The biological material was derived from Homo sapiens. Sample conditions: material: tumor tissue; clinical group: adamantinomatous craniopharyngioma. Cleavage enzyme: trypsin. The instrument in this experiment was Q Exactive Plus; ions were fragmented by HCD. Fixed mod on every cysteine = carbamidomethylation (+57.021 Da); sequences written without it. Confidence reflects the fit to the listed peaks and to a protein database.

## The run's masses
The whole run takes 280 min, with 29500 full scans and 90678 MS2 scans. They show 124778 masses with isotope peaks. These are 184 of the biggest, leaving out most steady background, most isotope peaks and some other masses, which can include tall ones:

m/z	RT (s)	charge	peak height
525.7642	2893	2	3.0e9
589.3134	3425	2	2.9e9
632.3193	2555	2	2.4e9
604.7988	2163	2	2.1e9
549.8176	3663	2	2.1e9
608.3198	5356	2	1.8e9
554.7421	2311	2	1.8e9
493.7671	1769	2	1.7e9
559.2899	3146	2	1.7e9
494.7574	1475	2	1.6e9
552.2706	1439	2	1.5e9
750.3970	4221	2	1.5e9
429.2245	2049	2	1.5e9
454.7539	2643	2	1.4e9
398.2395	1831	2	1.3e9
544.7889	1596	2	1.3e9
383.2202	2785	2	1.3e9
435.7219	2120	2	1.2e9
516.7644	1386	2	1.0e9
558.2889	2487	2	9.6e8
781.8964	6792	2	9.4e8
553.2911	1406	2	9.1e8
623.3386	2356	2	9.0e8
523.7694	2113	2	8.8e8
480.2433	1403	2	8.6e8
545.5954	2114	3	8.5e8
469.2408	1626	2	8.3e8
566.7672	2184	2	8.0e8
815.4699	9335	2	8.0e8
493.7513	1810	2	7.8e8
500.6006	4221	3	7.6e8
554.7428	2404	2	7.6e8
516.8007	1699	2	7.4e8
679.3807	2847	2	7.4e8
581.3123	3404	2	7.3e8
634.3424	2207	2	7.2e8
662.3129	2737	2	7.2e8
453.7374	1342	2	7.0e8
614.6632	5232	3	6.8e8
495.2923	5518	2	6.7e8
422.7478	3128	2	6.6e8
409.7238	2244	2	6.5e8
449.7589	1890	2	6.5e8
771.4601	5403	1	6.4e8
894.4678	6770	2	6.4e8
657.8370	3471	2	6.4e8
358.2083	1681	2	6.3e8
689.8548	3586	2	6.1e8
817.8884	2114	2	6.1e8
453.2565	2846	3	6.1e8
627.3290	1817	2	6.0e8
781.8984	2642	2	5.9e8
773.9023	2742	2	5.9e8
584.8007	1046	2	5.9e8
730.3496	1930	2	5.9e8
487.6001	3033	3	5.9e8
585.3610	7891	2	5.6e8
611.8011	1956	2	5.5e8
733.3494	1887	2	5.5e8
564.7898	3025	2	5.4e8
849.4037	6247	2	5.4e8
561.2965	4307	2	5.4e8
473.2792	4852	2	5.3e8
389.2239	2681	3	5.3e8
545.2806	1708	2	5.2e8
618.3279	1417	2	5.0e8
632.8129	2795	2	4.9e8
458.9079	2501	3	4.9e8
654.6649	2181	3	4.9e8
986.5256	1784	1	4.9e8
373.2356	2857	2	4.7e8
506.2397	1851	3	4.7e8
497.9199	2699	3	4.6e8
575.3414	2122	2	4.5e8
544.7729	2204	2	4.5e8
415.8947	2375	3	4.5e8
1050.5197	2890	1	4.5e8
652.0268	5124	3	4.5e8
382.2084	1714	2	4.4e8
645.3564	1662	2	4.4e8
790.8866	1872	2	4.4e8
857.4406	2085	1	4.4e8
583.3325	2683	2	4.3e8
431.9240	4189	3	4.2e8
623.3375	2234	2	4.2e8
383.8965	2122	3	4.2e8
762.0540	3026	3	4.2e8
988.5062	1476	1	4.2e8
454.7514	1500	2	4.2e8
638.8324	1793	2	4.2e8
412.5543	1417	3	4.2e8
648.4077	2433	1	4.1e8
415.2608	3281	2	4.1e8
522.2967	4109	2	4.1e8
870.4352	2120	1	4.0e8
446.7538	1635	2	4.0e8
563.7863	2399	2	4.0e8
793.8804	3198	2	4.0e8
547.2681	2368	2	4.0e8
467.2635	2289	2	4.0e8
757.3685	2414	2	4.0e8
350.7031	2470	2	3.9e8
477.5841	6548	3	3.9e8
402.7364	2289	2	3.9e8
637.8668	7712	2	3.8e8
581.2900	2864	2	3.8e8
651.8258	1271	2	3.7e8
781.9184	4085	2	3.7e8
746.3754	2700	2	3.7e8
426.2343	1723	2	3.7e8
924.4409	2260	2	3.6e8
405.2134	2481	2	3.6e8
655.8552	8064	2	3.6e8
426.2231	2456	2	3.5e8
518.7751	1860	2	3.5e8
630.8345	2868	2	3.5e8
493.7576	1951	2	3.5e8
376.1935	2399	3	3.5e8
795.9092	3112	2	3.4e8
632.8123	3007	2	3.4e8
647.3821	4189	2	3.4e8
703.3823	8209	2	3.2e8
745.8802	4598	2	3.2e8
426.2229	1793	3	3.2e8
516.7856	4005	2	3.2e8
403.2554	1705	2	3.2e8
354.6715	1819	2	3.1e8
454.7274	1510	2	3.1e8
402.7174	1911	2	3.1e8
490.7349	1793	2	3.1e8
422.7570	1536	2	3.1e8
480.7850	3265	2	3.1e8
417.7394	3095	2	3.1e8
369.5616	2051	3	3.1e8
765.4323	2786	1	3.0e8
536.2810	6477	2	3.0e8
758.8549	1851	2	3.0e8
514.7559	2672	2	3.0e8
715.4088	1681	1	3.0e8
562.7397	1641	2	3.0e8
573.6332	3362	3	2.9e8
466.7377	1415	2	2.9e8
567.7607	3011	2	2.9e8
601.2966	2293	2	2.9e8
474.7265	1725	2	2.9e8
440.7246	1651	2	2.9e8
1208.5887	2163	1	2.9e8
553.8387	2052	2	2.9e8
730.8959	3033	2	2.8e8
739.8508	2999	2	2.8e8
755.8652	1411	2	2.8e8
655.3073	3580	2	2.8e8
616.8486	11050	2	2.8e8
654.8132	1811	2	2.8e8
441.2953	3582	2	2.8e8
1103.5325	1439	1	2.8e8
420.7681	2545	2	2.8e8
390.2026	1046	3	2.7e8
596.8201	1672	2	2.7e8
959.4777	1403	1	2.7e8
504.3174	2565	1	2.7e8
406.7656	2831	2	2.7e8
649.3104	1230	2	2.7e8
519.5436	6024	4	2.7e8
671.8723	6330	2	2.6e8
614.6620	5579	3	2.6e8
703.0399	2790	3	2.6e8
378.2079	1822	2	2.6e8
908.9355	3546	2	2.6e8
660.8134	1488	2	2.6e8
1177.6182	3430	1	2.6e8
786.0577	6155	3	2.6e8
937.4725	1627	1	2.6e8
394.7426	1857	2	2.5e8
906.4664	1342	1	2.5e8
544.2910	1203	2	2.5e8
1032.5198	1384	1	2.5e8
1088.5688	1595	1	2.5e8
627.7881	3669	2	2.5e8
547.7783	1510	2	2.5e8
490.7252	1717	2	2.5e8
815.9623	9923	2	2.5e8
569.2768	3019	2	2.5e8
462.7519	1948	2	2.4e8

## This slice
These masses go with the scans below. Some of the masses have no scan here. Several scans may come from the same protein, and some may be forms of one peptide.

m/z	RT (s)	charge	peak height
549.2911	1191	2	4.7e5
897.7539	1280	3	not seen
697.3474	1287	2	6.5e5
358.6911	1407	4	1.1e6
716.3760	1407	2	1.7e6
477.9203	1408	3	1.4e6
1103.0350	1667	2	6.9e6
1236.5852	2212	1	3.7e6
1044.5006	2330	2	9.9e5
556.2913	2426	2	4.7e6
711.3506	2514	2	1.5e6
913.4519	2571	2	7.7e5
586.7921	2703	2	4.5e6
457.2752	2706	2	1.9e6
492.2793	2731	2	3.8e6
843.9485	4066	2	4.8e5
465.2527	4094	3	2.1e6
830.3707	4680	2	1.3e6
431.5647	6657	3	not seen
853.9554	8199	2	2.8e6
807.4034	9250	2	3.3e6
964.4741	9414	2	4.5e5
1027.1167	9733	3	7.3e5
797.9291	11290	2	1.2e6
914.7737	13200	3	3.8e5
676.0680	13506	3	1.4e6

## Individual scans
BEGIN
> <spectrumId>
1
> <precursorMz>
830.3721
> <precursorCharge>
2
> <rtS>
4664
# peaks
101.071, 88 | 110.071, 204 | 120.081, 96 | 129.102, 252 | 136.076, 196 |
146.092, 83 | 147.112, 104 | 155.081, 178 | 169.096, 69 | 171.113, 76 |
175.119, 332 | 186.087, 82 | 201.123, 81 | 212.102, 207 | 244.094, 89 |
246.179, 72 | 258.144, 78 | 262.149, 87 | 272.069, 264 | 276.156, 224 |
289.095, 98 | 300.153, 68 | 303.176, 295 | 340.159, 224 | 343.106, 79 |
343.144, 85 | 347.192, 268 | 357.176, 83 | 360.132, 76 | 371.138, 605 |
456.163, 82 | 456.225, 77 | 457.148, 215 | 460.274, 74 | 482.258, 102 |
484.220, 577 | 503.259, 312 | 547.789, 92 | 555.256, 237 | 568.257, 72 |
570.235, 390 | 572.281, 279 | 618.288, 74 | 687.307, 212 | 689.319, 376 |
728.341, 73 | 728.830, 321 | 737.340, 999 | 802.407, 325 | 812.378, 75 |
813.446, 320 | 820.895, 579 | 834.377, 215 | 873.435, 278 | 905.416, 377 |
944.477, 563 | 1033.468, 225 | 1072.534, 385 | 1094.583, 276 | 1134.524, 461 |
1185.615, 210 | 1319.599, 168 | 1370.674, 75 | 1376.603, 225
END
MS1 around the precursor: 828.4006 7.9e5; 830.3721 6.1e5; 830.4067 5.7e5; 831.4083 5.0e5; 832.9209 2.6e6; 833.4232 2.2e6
Fragment ions:
| m/z | ion |
|---|---|
| 175.119 | y(1) |
| 262.149 | y(2) |
| 572.281 | y(4) |
| 687.307 | y(5) |
| 834.377 | y(6) |
| 905.416 | y(7) |
| 1033.468 | y(8) |
| 1134.524 | y(9) |
| 1319.599 | y(11) |
| 1376.603 | y(12) |
| 737.340 | y(13)^2 |
| 555.256 | y(4)-NH3 |
| 728.341 | y(13)-H2O^2 |
| 728.830 | y(13)-NH3^2 |
| 212.102 | internal PGG |
| 340.159 | internal PGGQ |
| 101.071 | immonium Q |
| 120.081 | immonium F |
| 136.076 | immonium Y |
Sequences that fit:
- GEPGGQTQAFDFYSR (confidence 0.99)
From: Phenazine biosynthesis-like domain-containing protein (PBLD, P30039)
Probable second peptide in the scan: QCANLQAAIADAEQR (2+, m/z 829.90): b(2) 289.095, y(2) 303.176, b(3) 360.132, y(4) 503.259, y(6) 689.319, y(7) 802.407, y(8) 873.435, y(9) 944.477, y(10) 1072.534, y(11) 1185.615

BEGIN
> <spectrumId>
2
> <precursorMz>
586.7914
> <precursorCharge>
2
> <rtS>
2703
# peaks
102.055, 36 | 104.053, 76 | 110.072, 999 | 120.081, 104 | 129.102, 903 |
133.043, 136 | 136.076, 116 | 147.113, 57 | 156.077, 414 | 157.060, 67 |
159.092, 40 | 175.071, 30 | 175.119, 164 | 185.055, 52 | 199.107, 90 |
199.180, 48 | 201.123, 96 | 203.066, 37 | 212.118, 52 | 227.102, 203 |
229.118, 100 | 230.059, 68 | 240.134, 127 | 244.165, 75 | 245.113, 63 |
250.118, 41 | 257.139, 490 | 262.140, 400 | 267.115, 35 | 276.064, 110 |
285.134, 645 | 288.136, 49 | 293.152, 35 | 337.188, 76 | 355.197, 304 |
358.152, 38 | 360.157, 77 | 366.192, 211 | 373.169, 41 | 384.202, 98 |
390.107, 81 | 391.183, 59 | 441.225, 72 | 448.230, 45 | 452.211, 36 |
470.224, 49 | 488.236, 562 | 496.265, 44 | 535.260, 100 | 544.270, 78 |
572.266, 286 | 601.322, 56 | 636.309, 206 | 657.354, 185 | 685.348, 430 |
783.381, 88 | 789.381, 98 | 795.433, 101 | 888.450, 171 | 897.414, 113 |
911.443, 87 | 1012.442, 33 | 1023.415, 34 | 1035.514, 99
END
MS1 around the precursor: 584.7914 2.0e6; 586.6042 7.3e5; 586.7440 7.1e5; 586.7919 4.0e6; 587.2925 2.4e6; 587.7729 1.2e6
Fragment ions:
| m/z | ion |
|---|---|
| 262.140 | y(2) |
| 391.183 | y(3) |
| 488.236 | y(4) |
| 601.322 | y(5) |
| 789.381 | y(7) |
| 888.450 | y(8) |
| 1035.514 | y(9) |
| 285.134 | b(2) |
| 384.202 | b(3) |
| 441.225 | b(4) |
| 572.266 | b(5) |
| 685.348 | b(6) |
| 911.443 | b(8) |
| 245.113 | y(2)-NH3 |
| 373.169 | y(3)-H2O |
| 470.224 | y(4)-H2O |
| 366.192 | b(3)-H2O |
| 257.139 | a(2) |
| 544.270 | a(5) |
| 657.354 | a(6) |
| 199.107 | internal PE-CO |
| 227.102 | internal PE |
| 288.136 | internal VGM |
| 337.188 | internal PEK-H2O |
| 355.197 | internal PEK |
| 102.055 | immonium E |
| 104.053 | immonium M |
| 110.072 | immonium H |
| 120.081 | immonium F |
Sequences that fit:
- HFVGMLPEKD (confidence 0.99)
From: Destrin (DSTN, P60981)

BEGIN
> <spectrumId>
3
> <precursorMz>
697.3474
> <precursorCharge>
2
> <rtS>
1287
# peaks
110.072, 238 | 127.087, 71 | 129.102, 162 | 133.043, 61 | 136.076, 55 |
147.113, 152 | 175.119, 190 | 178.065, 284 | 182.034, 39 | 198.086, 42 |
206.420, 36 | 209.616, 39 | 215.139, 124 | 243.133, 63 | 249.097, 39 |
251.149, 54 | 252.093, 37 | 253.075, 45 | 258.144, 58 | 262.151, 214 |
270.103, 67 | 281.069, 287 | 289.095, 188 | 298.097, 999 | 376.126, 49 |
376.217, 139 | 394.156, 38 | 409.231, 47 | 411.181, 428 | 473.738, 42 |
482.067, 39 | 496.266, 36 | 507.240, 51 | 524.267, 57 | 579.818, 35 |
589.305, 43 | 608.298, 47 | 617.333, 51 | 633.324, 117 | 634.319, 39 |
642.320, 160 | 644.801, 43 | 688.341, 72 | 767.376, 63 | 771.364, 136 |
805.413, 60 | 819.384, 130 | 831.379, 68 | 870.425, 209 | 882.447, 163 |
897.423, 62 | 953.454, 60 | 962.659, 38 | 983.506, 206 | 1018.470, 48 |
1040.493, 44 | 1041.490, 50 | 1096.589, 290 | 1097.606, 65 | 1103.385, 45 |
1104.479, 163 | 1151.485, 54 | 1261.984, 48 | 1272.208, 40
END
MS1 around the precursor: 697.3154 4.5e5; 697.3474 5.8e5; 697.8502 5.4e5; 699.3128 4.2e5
Fragment ions:
| m/z | ion |
|---|---|
| 147.113 | y(1) |
| 376.217 | y(3) |
| 642.320 | y(5) |
| 771.364 | y(6) |
| 870.425 | y(7) |
| 983.506 | y(8) |
| 1096.589 | y(9) |
| 617.333 | y(10)^2 |
| 298.097 | b(2) |
| 411.181 | b(3) |
| 524.267 | b(4) |
| 1018.470 | b(8) |
| 129.102 | y(1)-H2O |
| 258.144 | y(2)-NH3 |
| 133.043 | a(1) |
| 270.103 | a(2) |
| 496.266 | a(4) |
| 688.341 | p-H2O^2 |
| 251.149 | internal HL |
| 110.072 | immonium H |
Sequences that fit:
- CHLLVEHETQK (confidence 0.99)
From: STE20-like serine/threonine-protein kinase (SLK, Q9H2G2) (or a close relative)

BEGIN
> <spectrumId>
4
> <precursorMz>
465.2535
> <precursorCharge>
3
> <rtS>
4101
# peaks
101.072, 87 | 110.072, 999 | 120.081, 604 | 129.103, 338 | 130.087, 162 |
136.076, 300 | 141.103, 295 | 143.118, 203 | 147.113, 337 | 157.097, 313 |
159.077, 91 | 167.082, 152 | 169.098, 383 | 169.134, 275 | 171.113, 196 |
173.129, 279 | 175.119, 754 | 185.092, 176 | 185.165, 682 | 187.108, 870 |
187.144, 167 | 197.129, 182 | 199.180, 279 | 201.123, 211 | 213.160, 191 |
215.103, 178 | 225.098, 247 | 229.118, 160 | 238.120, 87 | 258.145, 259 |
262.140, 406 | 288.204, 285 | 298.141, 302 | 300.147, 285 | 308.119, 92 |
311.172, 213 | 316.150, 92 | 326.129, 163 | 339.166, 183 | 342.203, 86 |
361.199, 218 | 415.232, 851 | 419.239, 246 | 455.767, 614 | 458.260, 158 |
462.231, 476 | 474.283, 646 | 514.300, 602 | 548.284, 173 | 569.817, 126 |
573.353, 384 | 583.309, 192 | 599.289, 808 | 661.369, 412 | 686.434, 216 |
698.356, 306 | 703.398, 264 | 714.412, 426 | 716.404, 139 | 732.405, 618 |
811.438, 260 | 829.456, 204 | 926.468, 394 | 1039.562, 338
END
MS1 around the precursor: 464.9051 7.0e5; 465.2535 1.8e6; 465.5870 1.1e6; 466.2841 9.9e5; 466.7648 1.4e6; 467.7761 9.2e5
Fragment ions:
| m/z | ion |
|---|---|
| 175.119 | y(1) |
| 462.231 | y(4) |
| 599.289 | y(5) |
| 300.147 | y(5)^2 |
| 698.356 | y(6) |
| 811.438 | y(7) |
| 926.468 | y(8) |
| 1039.562 | y(9) |
| 569.817 | y(10)^2 |
| 185.092 | b(2) |
| 583.309 | b(6) |
| 167.082 | b(2)-H2O |
| 238.120 | b(3)-H2O |
| 157.097 | a(2) |
| 258.145 | internal SAV |
| 342.203 | internal LDL |
| 110.072 | immonium H |
Sequences that fit:
- PSAVLDLVHSAER (confidence 0.99)
From: Cytoplasmic tRNA 2-thiolation protein 1 (CTU1, Q7Z7A3)

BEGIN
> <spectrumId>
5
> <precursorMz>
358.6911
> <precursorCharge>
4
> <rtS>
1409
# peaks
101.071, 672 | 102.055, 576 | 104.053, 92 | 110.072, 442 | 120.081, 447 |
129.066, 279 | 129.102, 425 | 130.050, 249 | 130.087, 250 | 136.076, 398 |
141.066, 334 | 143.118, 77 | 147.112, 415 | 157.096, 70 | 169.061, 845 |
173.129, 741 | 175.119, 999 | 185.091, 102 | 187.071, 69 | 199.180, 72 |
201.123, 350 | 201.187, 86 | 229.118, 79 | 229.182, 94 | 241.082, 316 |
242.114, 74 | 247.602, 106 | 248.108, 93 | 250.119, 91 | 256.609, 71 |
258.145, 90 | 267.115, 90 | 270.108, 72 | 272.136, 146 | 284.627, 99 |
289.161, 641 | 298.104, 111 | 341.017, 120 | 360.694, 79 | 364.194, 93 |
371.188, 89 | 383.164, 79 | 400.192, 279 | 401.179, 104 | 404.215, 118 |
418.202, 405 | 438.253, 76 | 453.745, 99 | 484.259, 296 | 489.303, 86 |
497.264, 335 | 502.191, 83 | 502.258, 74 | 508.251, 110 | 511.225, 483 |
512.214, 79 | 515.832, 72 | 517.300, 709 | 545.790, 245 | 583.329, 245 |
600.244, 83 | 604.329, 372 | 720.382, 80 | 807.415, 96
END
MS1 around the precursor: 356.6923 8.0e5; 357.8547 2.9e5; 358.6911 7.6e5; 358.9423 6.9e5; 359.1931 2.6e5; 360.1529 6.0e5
Fragment ions:
| m/z | ion |
|---|---|
| 175.119 | y(1) |
| 484.259 | y(4) |
| 583.329 | y(5) |
| 720.382 | y(6) |
| 360.694 | y(6)^2 |
| 807.415 | y(7) |
| 404.215 | y(7)^2 |
| 453.745 | y(8)^2 |
| 497.264 | y(9)^2 |
| 545.790 | y(10)^2 |
| 364.194 | y(10)^3 |
| 129.066 | b(2) |
| 508.251 | b(7)-H2O |
| 101.071 | a(2) |
| 371.188 | internal PSVS |
| 110.072 | immonium H |
Sequences that fit:
- GAGGVPSVSHVTHAR (confidence 0.99)
From: RAB6A-GEF complex partner protein 2 (RGP1, Q92546)

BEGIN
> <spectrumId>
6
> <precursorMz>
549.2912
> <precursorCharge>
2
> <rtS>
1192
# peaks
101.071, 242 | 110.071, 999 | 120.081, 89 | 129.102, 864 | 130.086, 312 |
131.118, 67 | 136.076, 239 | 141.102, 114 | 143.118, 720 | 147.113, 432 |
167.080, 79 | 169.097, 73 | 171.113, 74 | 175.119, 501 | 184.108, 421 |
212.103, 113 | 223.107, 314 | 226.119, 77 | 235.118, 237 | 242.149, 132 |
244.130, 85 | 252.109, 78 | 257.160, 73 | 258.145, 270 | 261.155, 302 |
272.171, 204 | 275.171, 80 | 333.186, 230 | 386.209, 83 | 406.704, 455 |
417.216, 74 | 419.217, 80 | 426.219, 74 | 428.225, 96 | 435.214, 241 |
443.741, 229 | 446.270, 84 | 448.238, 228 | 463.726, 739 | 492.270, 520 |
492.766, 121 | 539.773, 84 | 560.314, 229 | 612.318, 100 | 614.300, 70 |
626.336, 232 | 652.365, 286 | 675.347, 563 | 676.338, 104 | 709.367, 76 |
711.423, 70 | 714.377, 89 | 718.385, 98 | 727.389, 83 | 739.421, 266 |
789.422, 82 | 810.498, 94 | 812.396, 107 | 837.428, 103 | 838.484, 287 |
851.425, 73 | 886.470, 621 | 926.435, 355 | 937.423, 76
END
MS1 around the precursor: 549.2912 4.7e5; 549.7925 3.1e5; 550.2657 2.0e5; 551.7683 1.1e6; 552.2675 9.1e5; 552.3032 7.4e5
Fragment ions:
| m/z | ion |
|---|---|
| 147.113 | y(1) |
| 275.171 | y(2) |
| 652.365 | y(5) |
| 789.422 | y(6) |
| 886.470 | y(7) |
| 443.741 | y(7)^2 |
| 492.270 | y(8)^2 |
| 212.103 | b(2) |
| 129.102 | y(1)-H2O |
| 130.086 | y(1)-NH3 |
| 257.160 | y(2)-H2O |
| 258.145 | y(2)-NH3 |
| 386.209 | y(6)-H2O^2 |
| 184.108 | a(2) |
| 709.367 | internal PPHTYI |
| 101.071 | immonium Q |
| 110.071 | immonium H |
| 136.076 | immonium Y |
Sequences that fit:
- NPPHTYIQK (confidence 0.99)
From: Formin-like protein 3 (FMNL3, Q8IVF7) (or a close relative)

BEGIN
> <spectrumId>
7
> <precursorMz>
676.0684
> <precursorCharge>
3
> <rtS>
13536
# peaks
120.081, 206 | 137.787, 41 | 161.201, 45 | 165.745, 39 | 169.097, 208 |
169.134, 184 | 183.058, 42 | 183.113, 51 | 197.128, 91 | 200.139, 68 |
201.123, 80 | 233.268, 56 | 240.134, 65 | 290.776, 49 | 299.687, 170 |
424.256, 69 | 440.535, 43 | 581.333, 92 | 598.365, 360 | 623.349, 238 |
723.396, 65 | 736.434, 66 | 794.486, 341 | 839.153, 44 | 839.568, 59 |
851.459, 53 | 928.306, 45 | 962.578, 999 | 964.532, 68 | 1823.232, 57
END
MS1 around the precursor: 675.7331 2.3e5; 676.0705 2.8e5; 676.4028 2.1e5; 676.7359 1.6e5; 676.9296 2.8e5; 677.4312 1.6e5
Fragment ions:
| m/z | ion |
|---|---|
| 598.365 | y(6) |
| 299.687 | y(6)^2 |
| 794.486 | y(8) |
| 962.578 | y(10) |
| 581.333 | b(6) |
| 723.396 | b(8) |
| 851.459 | b(9) |
| 964.532 | b(10) |
| 201.123 | a(2) |
| 169.097 | internal PA |
| 169.134 | internal VP-CO |
| 197.128 | internal VP |
| 240.134 | internal PAA |
| 424.256 | internal PAALA |
Sequences that fit:
- LDPAALAAQLVPAPVPAAALR isolated at M+1 (confidence 0.90)

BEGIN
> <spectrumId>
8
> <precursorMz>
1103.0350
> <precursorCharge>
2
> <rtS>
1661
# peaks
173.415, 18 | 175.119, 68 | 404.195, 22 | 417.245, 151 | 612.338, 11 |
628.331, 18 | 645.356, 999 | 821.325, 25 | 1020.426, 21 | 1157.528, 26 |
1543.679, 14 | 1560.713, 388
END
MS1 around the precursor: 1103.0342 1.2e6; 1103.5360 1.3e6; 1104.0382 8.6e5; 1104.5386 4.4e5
Fragment ions:
| m/z | ion |
|---|---|
| 175.119 | y(1) |
| 645.356 | y(5) |
| 1560.713 | b(13) |
| 628.331 | y(5)-NH3 |
| 1543.679 | b(13)-NH3 |
Sequences that fit:
- KCMAVYQTYVNAMNDKIR (confidence 0.60)
- other (confidence 0.40)
From: Cleavage and polyadenylation specificity factor subunit 3 (CPSF3, Q9UKF6), if the peptide is right

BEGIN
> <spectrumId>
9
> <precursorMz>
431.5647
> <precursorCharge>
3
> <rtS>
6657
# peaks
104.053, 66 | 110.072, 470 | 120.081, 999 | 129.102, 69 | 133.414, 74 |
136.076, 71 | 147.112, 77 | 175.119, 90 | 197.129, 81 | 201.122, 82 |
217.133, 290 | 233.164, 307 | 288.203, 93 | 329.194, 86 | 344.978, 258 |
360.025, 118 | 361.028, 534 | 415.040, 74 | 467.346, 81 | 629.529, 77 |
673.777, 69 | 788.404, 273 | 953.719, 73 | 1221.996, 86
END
Fragment ions: no assignments
Sequences that fit: none found

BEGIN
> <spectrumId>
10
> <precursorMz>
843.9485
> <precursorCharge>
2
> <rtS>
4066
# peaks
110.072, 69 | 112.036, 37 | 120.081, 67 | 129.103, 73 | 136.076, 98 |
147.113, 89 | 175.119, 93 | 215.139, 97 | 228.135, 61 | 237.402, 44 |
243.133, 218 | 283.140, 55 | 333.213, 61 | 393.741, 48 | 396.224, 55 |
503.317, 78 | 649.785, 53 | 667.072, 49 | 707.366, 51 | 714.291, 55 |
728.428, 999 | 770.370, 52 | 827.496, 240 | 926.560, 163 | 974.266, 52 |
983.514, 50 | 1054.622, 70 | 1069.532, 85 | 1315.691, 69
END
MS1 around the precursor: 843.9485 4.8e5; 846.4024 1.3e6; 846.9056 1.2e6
Fragment ions:
| m/z | ion |
|---|---|
| 147.113 | y(1) |
| 333.213 | y(3) |
| 503.317 | y(5) |
| 728.428 | y(7) |
| 827.496 | y(8) |
| 926.560 | y(9) |
| 1054.622 | y(10) |
| 243.133 | b(2) |
| 129.103 | y(1)-H2O |
| 215.139 | a(2) |
| 228.135 | internal QV |
| 283.140 | internal PQG |
| 396.224 | internal PQGI |
Sequences that fit:
- IEESSSQVVPQGISVK (confidence 0.99)
From: Microtubule-actin cross-linking factor 1, isoforms 1/2/3/4/5 (MACF1, Q9UPN3)

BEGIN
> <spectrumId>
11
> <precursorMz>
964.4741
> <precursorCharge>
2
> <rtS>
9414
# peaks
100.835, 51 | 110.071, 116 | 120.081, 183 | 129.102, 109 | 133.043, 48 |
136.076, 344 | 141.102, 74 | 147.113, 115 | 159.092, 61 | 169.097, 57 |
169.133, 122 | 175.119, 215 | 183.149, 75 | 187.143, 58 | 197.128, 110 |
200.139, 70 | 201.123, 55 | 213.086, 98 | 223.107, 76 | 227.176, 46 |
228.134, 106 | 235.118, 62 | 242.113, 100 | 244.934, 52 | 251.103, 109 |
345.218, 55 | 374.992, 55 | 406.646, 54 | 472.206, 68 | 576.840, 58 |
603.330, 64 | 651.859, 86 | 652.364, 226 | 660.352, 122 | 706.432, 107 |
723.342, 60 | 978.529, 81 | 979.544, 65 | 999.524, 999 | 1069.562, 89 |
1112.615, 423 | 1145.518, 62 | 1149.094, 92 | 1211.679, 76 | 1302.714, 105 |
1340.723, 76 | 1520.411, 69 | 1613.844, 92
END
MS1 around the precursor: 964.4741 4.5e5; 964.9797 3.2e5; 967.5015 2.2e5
Fragment ions:
| m/z | ion |
|---|---|
| 175.119 | y(1) |
| 603.330 | y(5) |
| 660.352 | y(6) |
| 999.524 | y(9) |
| 1112.615 | y(10) |
| 1211.679 | y(11) |
| 1340.723 | y(12) |
| 251.103 | b(2) |
| 223.107 | a(2) |
| 120.081 | immonium F |
| 136.076 | immonium Y |
Sequences that fit:
- SYSYSEVLPIEGPPSFR (confidence 0.99)
From: RAB6A-GEF complex partner protein 2 (RGP1, Q92546)

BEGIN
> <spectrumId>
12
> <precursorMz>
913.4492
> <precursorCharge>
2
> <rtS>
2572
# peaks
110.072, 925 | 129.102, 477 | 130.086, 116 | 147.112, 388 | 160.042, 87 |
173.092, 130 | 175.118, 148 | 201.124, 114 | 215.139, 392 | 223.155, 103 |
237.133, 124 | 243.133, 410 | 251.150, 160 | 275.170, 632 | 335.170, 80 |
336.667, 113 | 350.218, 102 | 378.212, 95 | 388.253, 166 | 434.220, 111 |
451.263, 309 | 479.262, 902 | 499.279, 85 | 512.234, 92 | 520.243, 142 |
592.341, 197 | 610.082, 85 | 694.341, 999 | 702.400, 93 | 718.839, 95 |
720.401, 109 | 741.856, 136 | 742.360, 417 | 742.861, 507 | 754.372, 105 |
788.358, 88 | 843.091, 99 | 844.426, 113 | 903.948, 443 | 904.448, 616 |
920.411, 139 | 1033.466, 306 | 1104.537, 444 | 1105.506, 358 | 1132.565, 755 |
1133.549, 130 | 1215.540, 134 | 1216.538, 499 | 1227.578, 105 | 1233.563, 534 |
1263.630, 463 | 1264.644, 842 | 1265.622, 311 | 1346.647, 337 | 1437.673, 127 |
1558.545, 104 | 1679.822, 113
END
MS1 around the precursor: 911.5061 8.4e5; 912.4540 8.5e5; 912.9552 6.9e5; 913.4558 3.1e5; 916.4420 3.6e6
Fragment ions:
| m/z | ion |
|---|---|
| 147.112 | y(1) |
| 434.220 | y(4) |
| 694.341 | y(6) |
| 520.243 | b(4) |
| 920.411 | b(7) |
| 1132.565 | b(9) |
| 1679.822 | b(14) |
| 129.102 | y(1)-H2O |
| 130.086 | y(1)-NH3 |
| 1133.549 | y(10)-NH3 |
| 788.358 | b(6)-NH3 |
| 904.448 | p-H2O^2 |
Sequences that fit:
- EFKDREDLVPYTGEK (confidence 0.65)
- other (confidence 0.35)
From: Tropomodulin-1 (TMOD1, P28289), if the peptide is right

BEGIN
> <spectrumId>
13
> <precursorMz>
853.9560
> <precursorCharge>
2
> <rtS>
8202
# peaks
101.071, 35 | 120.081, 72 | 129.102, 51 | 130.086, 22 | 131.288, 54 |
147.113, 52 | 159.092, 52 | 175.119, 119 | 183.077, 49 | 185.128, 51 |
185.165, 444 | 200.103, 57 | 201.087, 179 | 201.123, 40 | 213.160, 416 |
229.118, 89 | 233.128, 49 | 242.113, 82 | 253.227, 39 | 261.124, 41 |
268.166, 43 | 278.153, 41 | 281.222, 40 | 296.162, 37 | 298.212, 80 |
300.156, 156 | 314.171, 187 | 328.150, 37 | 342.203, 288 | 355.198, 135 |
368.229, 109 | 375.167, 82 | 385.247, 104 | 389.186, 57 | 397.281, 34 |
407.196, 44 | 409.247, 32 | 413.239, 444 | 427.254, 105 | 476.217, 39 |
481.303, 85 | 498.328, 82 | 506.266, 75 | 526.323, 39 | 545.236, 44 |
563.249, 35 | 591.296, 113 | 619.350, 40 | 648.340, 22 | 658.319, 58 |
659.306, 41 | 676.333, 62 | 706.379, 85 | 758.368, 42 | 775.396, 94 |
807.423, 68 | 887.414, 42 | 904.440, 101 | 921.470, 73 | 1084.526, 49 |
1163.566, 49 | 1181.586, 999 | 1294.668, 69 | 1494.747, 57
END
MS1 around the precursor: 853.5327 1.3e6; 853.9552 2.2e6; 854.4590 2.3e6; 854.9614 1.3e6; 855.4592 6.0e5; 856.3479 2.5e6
Fragment ions:
| m/z | ion |
|---|---|
| 147.113 | y(1) |
| 278.153 | y(2) |
| 407.196 | y(3) |
| 506.266 | y(4) |
| 619.350 | y(5) |
| 706.379 | y(6) |
| 807.423 | y(7) |
| 921.470 | y(8) |
| 1084.526 | y(9) |
| 1181.586 | y(10) |
| 591.296 | y(10)^2 |
| 1294.668 | y(11) |
| 1494.747 | y(13) |
| 213.160 | b(2) |
| 342.203 | b(3) |
| 413.239 | b(4) |
| 526.323 | b(5) |
| 129.102 | y(1)-H2O |
| 130.086 | y(1)-NH3 |
| 261.124 | y(2)-NH3 |
| 389.186 | y(3)-H2O |
| 904.440 | y(8)-NH3 |
| 1163.566 | y(10)-H2O |
| 185.165 | a(2) |
| 385.247 | a(4) |
| 498.328 | a(5) |
| 183.077 | internal EA-H2O |
| 185.128 | internal AL |
| 201.087 | internal EA |
| 201.123 | internal SL |
| 229.118 | internal VE |
| 296.162 | internal EAL-H2O |
| 300.156 | internal VEA |
| 314.171 | internal EAL |
| 375.167 | internal PYN |
| 563.249 | internal PYNTS |
| 676.333 | internal PYNTSL |
Sequences that fit:
- LVEALPYNTSLVEMK (confidence 0.99)
From: Tropomodulin-1 (TMOD1, P28289)

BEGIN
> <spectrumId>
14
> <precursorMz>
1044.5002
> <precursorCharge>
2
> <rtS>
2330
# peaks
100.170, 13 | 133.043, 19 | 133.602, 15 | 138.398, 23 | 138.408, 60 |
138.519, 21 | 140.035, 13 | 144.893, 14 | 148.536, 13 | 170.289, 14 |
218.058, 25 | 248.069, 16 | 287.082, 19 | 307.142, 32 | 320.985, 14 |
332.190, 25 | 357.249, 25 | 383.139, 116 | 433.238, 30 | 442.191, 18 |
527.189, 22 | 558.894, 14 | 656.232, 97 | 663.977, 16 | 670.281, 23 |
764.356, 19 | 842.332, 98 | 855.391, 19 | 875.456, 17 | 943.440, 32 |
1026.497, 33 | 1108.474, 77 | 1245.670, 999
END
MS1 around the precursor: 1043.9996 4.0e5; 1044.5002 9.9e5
Fragment ions: no assignments
Sequences that fit: no peptide assigned

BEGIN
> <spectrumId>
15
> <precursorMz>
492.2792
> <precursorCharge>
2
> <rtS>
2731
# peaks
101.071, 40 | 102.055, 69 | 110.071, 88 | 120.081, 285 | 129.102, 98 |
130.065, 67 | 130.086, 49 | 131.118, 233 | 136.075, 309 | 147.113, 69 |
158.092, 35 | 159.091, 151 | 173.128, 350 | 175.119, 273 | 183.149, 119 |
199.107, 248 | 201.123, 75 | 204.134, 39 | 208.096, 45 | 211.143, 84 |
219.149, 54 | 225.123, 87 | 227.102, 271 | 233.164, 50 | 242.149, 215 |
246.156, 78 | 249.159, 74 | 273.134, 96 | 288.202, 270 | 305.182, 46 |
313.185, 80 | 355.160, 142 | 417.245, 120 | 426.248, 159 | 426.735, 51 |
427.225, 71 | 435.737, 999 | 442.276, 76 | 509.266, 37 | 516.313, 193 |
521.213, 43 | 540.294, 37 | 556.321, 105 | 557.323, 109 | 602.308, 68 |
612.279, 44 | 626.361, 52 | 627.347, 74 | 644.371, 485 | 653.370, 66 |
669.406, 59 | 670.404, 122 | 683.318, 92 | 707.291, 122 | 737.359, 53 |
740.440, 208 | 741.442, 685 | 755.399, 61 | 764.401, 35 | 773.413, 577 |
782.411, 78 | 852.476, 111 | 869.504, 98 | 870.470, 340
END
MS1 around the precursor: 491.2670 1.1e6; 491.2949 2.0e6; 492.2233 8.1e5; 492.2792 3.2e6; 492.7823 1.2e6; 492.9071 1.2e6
Fragment ions:
| m/z | ion |
|---|---|
| 175.119 | y(1) |
| 288.202 | y(2) |
| 417.245 | y(3) |
| 516.313 | y(4) |
| 644.371 | y(5) |
| 773.413 | y(6) |
| 870.470 | y(7) |
| 435.737 | y(7)^2 |
| 211.143 | b(2) |
| 158.092 | y(1)-NH3 |
| 626.361 | y(5)-H2O |
| 627.347 | y(5)-NH3 |
| 755.399 | y(6)-H2O |
| 426.735 | y(7)-H2O^2 |
| 427.225 | y(7)-NH3^2 |
| 183.149 | a(2) |
| 355.160 | internal PEQ |
| 101.071 | immonium Q |
| 102.055 | immonium E |
Sequences that fit:
- LPEQVELR (confidence 0.99)
From: Patatin-like phospholipase domain-containing protein 2 (PNPLA2, Q96AD5)
Probable second peptide in the scan: IQALNGPLR (2+, m/z 491.30): b(2) 242.149, b(3) 313.185, y(4) 442.276, y(5) 556.321, y(6) 669.406, y(7) 740.440

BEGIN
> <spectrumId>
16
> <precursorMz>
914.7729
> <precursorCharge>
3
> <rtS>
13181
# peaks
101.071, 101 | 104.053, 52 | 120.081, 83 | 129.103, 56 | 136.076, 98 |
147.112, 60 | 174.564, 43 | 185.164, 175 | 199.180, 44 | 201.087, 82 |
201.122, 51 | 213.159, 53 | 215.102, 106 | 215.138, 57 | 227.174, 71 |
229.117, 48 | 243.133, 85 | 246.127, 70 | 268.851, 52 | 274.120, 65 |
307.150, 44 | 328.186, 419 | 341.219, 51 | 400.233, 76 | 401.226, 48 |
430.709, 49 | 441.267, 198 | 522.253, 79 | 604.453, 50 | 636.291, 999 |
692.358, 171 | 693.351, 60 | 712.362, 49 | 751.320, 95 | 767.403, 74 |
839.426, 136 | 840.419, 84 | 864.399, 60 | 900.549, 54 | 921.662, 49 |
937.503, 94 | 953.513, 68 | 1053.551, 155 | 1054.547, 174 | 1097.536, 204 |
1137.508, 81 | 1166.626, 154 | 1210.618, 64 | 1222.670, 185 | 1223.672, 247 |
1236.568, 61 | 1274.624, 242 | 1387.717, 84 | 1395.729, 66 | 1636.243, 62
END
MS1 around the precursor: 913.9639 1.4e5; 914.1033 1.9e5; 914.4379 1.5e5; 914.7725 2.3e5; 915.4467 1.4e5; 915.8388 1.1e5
Fragment ions: no assignments
Sequences that fit: no reliable match

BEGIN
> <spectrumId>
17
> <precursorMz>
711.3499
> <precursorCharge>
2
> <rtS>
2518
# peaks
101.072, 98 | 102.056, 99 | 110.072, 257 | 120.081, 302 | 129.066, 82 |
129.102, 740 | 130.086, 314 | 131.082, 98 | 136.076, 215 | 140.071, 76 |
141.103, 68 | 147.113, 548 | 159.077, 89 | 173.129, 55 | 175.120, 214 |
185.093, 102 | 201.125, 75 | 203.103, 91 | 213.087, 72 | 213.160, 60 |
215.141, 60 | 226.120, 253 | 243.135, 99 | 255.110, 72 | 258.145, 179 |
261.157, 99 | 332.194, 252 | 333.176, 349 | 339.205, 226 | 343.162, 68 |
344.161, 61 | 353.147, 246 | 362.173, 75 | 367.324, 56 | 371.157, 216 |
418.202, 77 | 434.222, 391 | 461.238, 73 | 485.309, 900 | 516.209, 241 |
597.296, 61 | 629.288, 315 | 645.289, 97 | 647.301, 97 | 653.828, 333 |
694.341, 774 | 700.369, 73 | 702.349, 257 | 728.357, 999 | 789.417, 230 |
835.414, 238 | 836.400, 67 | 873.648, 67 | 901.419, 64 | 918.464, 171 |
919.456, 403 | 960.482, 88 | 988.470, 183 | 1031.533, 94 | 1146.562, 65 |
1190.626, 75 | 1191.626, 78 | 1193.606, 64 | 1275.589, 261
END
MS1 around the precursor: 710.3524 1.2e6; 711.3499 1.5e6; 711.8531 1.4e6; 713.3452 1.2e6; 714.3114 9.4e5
Fragment ions:
| m/z | ion |
|---|---|
| 147.113 | y(1) |
| 333.176 | y(3) |
| 434.222 | y(4) |
| 597.296 | y(5) |
| 694.341 | y(6) |
| 653.828 | y(11)^2 |
| 516.209 | b(4) |
| 629.288 | b(5) |
| 728.357 | b(6) |
| 988.470 | b(8) |
| 1146.562 | b(10) |
| 1275.589 | b(11) |
| 129.102 | y(1)-H2O |
| 130.086 | y(1)-NH3 |
| 258.145 | y(2)-H2O |
| 255.110 | b(2)-NH3 |
| 960.482 | a(8) |
| 702.349 | p-H2O^2 |
| 131.082 | internal TG-CO |
| 159.077 | internal TG |
| 213.160 | internal LV |
| 344.161 | internal PYT-H2O |
| 362.173 | internal PYT |
| 461.238 | internal VPYT |
| 102.056 | immonium E |
| 136.076 | immonium Y |
Sequences that fit:
- DREDLVPYTGEK (confidence 0.99)
From: Tropomodulin-1 (TMOD1, P28289)

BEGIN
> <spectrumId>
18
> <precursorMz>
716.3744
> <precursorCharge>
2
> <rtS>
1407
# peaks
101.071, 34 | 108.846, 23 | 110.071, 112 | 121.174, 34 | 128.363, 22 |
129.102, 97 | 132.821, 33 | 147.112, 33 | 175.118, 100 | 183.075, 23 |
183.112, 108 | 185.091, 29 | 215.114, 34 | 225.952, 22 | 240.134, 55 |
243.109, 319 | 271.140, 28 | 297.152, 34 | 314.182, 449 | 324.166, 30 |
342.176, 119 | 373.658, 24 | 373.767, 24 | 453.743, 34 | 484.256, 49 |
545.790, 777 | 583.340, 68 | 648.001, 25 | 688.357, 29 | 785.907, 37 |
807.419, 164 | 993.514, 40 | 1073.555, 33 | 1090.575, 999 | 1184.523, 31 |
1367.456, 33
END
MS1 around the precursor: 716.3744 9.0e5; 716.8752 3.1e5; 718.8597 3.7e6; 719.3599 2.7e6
Same neutral mass as scan 5, at another charge and at about the same time. Recurring here: that scan's y(1), y(4), y(7), y(8)^2 and y(10)^2.
Fragment ions:
| m/z | ion |
|---|---|
| 175.118 | y(1) |
| 484.256 | y(4) |
| 807.419 | y(7) |
| 453.743 | y(8)^2 |
| 993.514 | y(9) |
| 1090.575 | y(10) |
| 545.790 | y(10)^2 |
| 243.109 | b(4) |
| 342.176 | b(5) |
| 1073.555 | y(10)-NH3 |
| 324.166 | b(5)-H2O |
| 101.071 | a(2) |
| 215.114 | a(4) |
| 314.182 | a(5) |
| 185.091 | internal PS |
| 110.071 | immonium H |
Sequences that fit:
- GAGGVPSVSHVTHAR (confidence 0.99)
From: RAB6A-GEF complex partner protein 2 (RGP1, Q92546)

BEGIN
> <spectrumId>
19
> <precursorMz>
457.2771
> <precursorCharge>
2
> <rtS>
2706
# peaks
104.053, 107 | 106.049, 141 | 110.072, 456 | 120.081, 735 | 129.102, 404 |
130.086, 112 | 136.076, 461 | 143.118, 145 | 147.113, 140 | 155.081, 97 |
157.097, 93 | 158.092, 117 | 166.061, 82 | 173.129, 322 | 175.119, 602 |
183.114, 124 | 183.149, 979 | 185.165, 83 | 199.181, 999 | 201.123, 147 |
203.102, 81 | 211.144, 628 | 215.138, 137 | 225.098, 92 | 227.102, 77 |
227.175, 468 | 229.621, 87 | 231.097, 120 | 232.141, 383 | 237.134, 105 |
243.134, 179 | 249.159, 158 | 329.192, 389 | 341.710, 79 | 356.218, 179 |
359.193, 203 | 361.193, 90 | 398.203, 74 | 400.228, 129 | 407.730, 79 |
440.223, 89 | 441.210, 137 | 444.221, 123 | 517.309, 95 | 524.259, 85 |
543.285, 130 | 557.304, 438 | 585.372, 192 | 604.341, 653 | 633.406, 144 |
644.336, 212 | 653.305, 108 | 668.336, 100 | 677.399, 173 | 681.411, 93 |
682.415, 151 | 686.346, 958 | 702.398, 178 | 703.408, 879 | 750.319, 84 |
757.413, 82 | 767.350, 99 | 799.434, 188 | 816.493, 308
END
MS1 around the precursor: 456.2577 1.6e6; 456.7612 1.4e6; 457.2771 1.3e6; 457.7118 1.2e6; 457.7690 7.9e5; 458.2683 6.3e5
Fragment ions:
| m/z | ion |
|---|---|
| 175.119 | y(1) |
| 517.309 | y(5) |
| 604.341 | y(6) |
| 703.408 | y(7) |
| 816.493 | y(8) |
| 211.144 | b(2) |
| 158.092 | y(1)-NH3 |
| 183.149 | a(2) |
Sequences that fit:
- PLVSASALR (confidence 0.99)
From: Adenylyltransferase and sulfurtransferase MOCS3 (MOCS3, O95396)

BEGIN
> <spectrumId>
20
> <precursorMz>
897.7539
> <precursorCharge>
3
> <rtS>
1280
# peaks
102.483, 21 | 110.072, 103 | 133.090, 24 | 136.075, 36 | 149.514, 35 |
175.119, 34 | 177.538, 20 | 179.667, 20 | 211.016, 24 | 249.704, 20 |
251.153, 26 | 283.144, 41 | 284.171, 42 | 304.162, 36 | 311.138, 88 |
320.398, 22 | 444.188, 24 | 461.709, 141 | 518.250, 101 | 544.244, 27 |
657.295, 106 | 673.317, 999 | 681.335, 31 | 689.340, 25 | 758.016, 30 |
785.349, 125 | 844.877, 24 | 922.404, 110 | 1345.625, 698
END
Fragment ions: no assignments
Sequences that fit: unidentified

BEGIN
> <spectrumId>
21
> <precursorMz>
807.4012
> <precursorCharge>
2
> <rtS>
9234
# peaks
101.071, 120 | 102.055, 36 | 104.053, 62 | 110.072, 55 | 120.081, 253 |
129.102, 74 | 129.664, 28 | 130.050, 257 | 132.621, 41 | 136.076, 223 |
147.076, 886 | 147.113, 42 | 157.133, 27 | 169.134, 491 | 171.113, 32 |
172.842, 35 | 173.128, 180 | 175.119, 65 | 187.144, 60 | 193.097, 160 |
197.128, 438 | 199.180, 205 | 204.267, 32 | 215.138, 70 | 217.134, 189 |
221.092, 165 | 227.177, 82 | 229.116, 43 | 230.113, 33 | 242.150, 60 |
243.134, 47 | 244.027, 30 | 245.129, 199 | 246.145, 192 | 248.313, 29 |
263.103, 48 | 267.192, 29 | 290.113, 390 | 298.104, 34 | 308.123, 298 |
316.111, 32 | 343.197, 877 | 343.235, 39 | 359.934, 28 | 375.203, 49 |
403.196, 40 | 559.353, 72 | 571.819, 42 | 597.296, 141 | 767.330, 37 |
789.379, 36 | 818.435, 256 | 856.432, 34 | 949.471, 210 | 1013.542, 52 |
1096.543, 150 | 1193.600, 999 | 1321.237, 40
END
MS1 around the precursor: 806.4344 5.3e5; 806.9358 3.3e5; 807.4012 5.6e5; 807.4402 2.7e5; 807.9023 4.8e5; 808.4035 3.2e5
Fragment ions:
| m/z | ion |
|---|---|
| 175.119 | y(1) |
| 559.353 | y(5) |
| 818.435 | y(8) |
| 949.471 | y(9) |
| 1096.543 | y(10) |
| 1193.600 | y(11) |
| 597.296 | y(11)^2 |
| 221.092 | b(2) |
| 308.123 | b(3) |
| 290.113 | b(3)-H2O |
| 403.196 | b(4)-H2O |
| 193.097 | a(2) |
| 104.053 | immonium M |
| 120.081 | immonium F |
| 136.076 | immonium Y |
Sequences that fit:
- GYSIPFMGSDVSVVR (confidence 0.99)
From: Saccharopine dehydrogenase-like oxidoreductase (SCCPDH, Q8NBX0)

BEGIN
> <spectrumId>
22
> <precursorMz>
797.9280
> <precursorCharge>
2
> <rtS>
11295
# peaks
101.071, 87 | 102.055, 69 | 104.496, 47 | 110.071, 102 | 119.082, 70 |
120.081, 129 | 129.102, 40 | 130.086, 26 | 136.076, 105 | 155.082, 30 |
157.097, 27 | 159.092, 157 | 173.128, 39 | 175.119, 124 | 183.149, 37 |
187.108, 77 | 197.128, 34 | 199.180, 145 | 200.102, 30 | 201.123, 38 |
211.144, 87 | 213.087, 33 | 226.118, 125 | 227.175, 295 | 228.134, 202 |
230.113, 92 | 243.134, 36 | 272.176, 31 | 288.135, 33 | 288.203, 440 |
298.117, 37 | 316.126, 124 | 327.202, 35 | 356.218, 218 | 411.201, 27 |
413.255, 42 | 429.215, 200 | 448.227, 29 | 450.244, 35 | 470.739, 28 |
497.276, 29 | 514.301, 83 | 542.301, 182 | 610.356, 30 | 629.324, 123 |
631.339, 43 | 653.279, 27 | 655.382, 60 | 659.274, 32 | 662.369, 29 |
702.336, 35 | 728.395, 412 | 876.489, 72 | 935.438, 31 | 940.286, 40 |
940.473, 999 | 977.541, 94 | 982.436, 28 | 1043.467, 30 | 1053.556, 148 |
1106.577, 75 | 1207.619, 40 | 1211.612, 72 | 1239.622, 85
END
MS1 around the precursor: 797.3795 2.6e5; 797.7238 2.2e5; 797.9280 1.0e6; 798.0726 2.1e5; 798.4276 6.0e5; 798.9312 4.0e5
Fragment ions:
| m/z | ion |
|---|---|
| 175.119 | y(1) |
| 288.203 | y(2) |
| 629.324 | y(5) |
| 728.395 | y(6) |
| 940.473 | y(8) |
| 470.739 | y(8)^2 |
| 1053.556 | y(9) |
| 227.175 | b(2) |
| 356.218 | b(3) |
| 542.301 | b(4) |
| 655.382 | b(5) |
| 199.180 | a(2) |
| 514.301 | a(4) |
| 183.149 | internal LP-CO |
| 197.128 | internal VP |
| 211.144 | internal LP |
| 213.087 | internal PD |
| 243.134 | internal LE |
| 288.135 | internal EW-CO |
| 298.117 | internal EW-H2O |
| 316.126 | internal EW |
| 411.201 | internal LEW-H2O |
| 429.215 | internal LEW |
| 653.279 | internal PDVPED |
| 102.055 | immonium E |
| 159.092 | immonium W |
Sequences that fit:
- LLEWLPDVPEDIR (confidence 0.99)
From: Patatin-like phospholipase domain-containing protein 2 (PNPLA2, Q96AD5)

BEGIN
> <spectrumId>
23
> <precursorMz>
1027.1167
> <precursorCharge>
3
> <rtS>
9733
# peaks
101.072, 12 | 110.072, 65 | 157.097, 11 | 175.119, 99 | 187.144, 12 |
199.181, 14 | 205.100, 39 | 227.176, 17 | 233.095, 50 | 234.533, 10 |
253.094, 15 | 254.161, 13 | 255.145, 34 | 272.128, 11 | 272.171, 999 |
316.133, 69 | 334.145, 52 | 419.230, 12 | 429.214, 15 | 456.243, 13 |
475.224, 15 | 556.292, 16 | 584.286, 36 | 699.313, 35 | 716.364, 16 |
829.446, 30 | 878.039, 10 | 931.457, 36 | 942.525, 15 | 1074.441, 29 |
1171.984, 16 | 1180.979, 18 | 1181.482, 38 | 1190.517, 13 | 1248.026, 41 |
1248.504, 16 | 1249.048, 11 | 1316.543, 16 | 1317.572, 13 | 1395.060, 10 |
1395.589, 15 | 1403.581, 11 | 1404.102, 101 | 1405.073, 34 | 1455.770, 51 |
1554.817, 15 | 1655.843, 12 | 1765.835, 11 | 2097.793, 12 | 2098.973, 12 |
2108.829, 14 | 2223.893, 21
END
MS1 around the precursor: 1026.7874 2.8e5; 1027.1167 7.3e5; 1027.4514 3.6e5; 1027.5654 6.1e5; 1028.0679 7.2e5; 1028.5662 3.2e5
Fragment ions:
| m/z | ion |
|---|---|
| 175.119 | y(1) |
| 272.171 | y(2) |
| 1249.048 | y(20)^2 |
| 1317.572 | y(21)^2 |
| 1181.482 | b(18)^2 |
| 254.161 | y(2)-H2O |
| 255.145 | y(2)-NH3 |
| 1074.441 | b(9)-H2O |
| 101.072 | immonium Q |
| 110.072 | immonium H |
Sequences that fit:
- DRNGHEYYGDYYQRHYDEDSAIGPR isolated at M+3 (confidence 0.60)
- other (confidence 0.40)
From: Augurin (ECRG4, Q9H1Z8), if the peptide is right

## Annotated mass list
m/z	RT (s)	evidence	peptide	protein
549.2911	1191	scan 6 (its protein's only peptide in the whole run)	NPPHTYIQK	FMNL3 (or a close relative) (rests on one peptide)
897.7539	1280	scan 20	unknown	-
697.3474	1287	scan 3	CHLLVEHETQK	SLK (or a close relative)
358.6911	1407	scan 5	GAGGVPSVSHVTHAR	RGP1
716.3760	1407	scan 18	GAGGVPSVSHVTHAR	RGP1
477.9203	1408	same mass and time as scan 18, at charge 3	GAGGVPSVSHVTHAR	RGP1
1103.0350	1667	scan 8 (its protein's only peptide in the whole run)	KCMAVYQTYVNAMNDKIR (uncertain)	CPSF3, if the peptide is right (rests on one peptide)
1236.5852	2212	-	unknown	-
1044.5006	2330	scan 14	unknown	-
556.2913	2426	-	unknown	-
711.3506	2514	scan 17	DREDLVPYTGEK	TMOD1
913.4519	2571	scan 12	EFKDREDLVPYTGEK (uncertain)	TMOD1, if the peptide is right
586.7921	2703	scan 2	HFVGMLPEKD	DSTN
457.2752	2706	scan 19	PLVSASALR	MOCS3
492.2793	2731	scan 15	LPEQVELR	PNPLA2
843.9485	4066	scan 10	IEESSSQVVPQGISVK	MACF1
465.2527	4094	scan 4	PSAVLDLVHSAER	CTU1
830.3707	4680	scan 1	GEPGGQTQAFDFYSR	PBLD
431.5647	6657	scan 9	unknown	-
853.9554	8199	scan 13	LVEALPYNTSLVEMK	TMOD1
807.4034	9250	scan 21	GYSIPFMGSDVSVVR	SCCPDH
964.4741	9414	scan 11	SYSYSEVLPIEGPPSFR	RGP1
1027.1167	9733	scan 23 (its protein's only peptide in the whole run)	DRNGHEYYGDYYQRHYDEDSAIGPR isolated at M+3 (uncertain)	ECRG4, if the peptide is right (rests on one peptide)
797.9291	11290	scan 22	LLEWLPDVPEDIR	PNPLA2
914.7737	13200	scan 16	unknown	-
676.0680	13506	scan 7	LDPAALAAQLVPAPVPAAALR isolated at M+1	-

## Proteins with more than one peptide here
- Scans 5, 11 and 18: 2 peptides of RAB6A-GEF complex partner protein 2 (RGP1, Q92546). These scans cover residues 112-128 and 274-288 of its 391 residues.
- Scans 13 and 17: 2 peptides of Tropomodulin-1 (TMOD1, P28289). These scans cover residues 80-91 and 272-286 of its 359 residues. Scan 12 may belong here too.
- Scans 15 and 22: 2 peptides of Patatin-like phospholipase domain-containing protein 2 (PNPLA2, Q96AD5). These scans cover residues 352-364 and 393-400 of its 504 residues.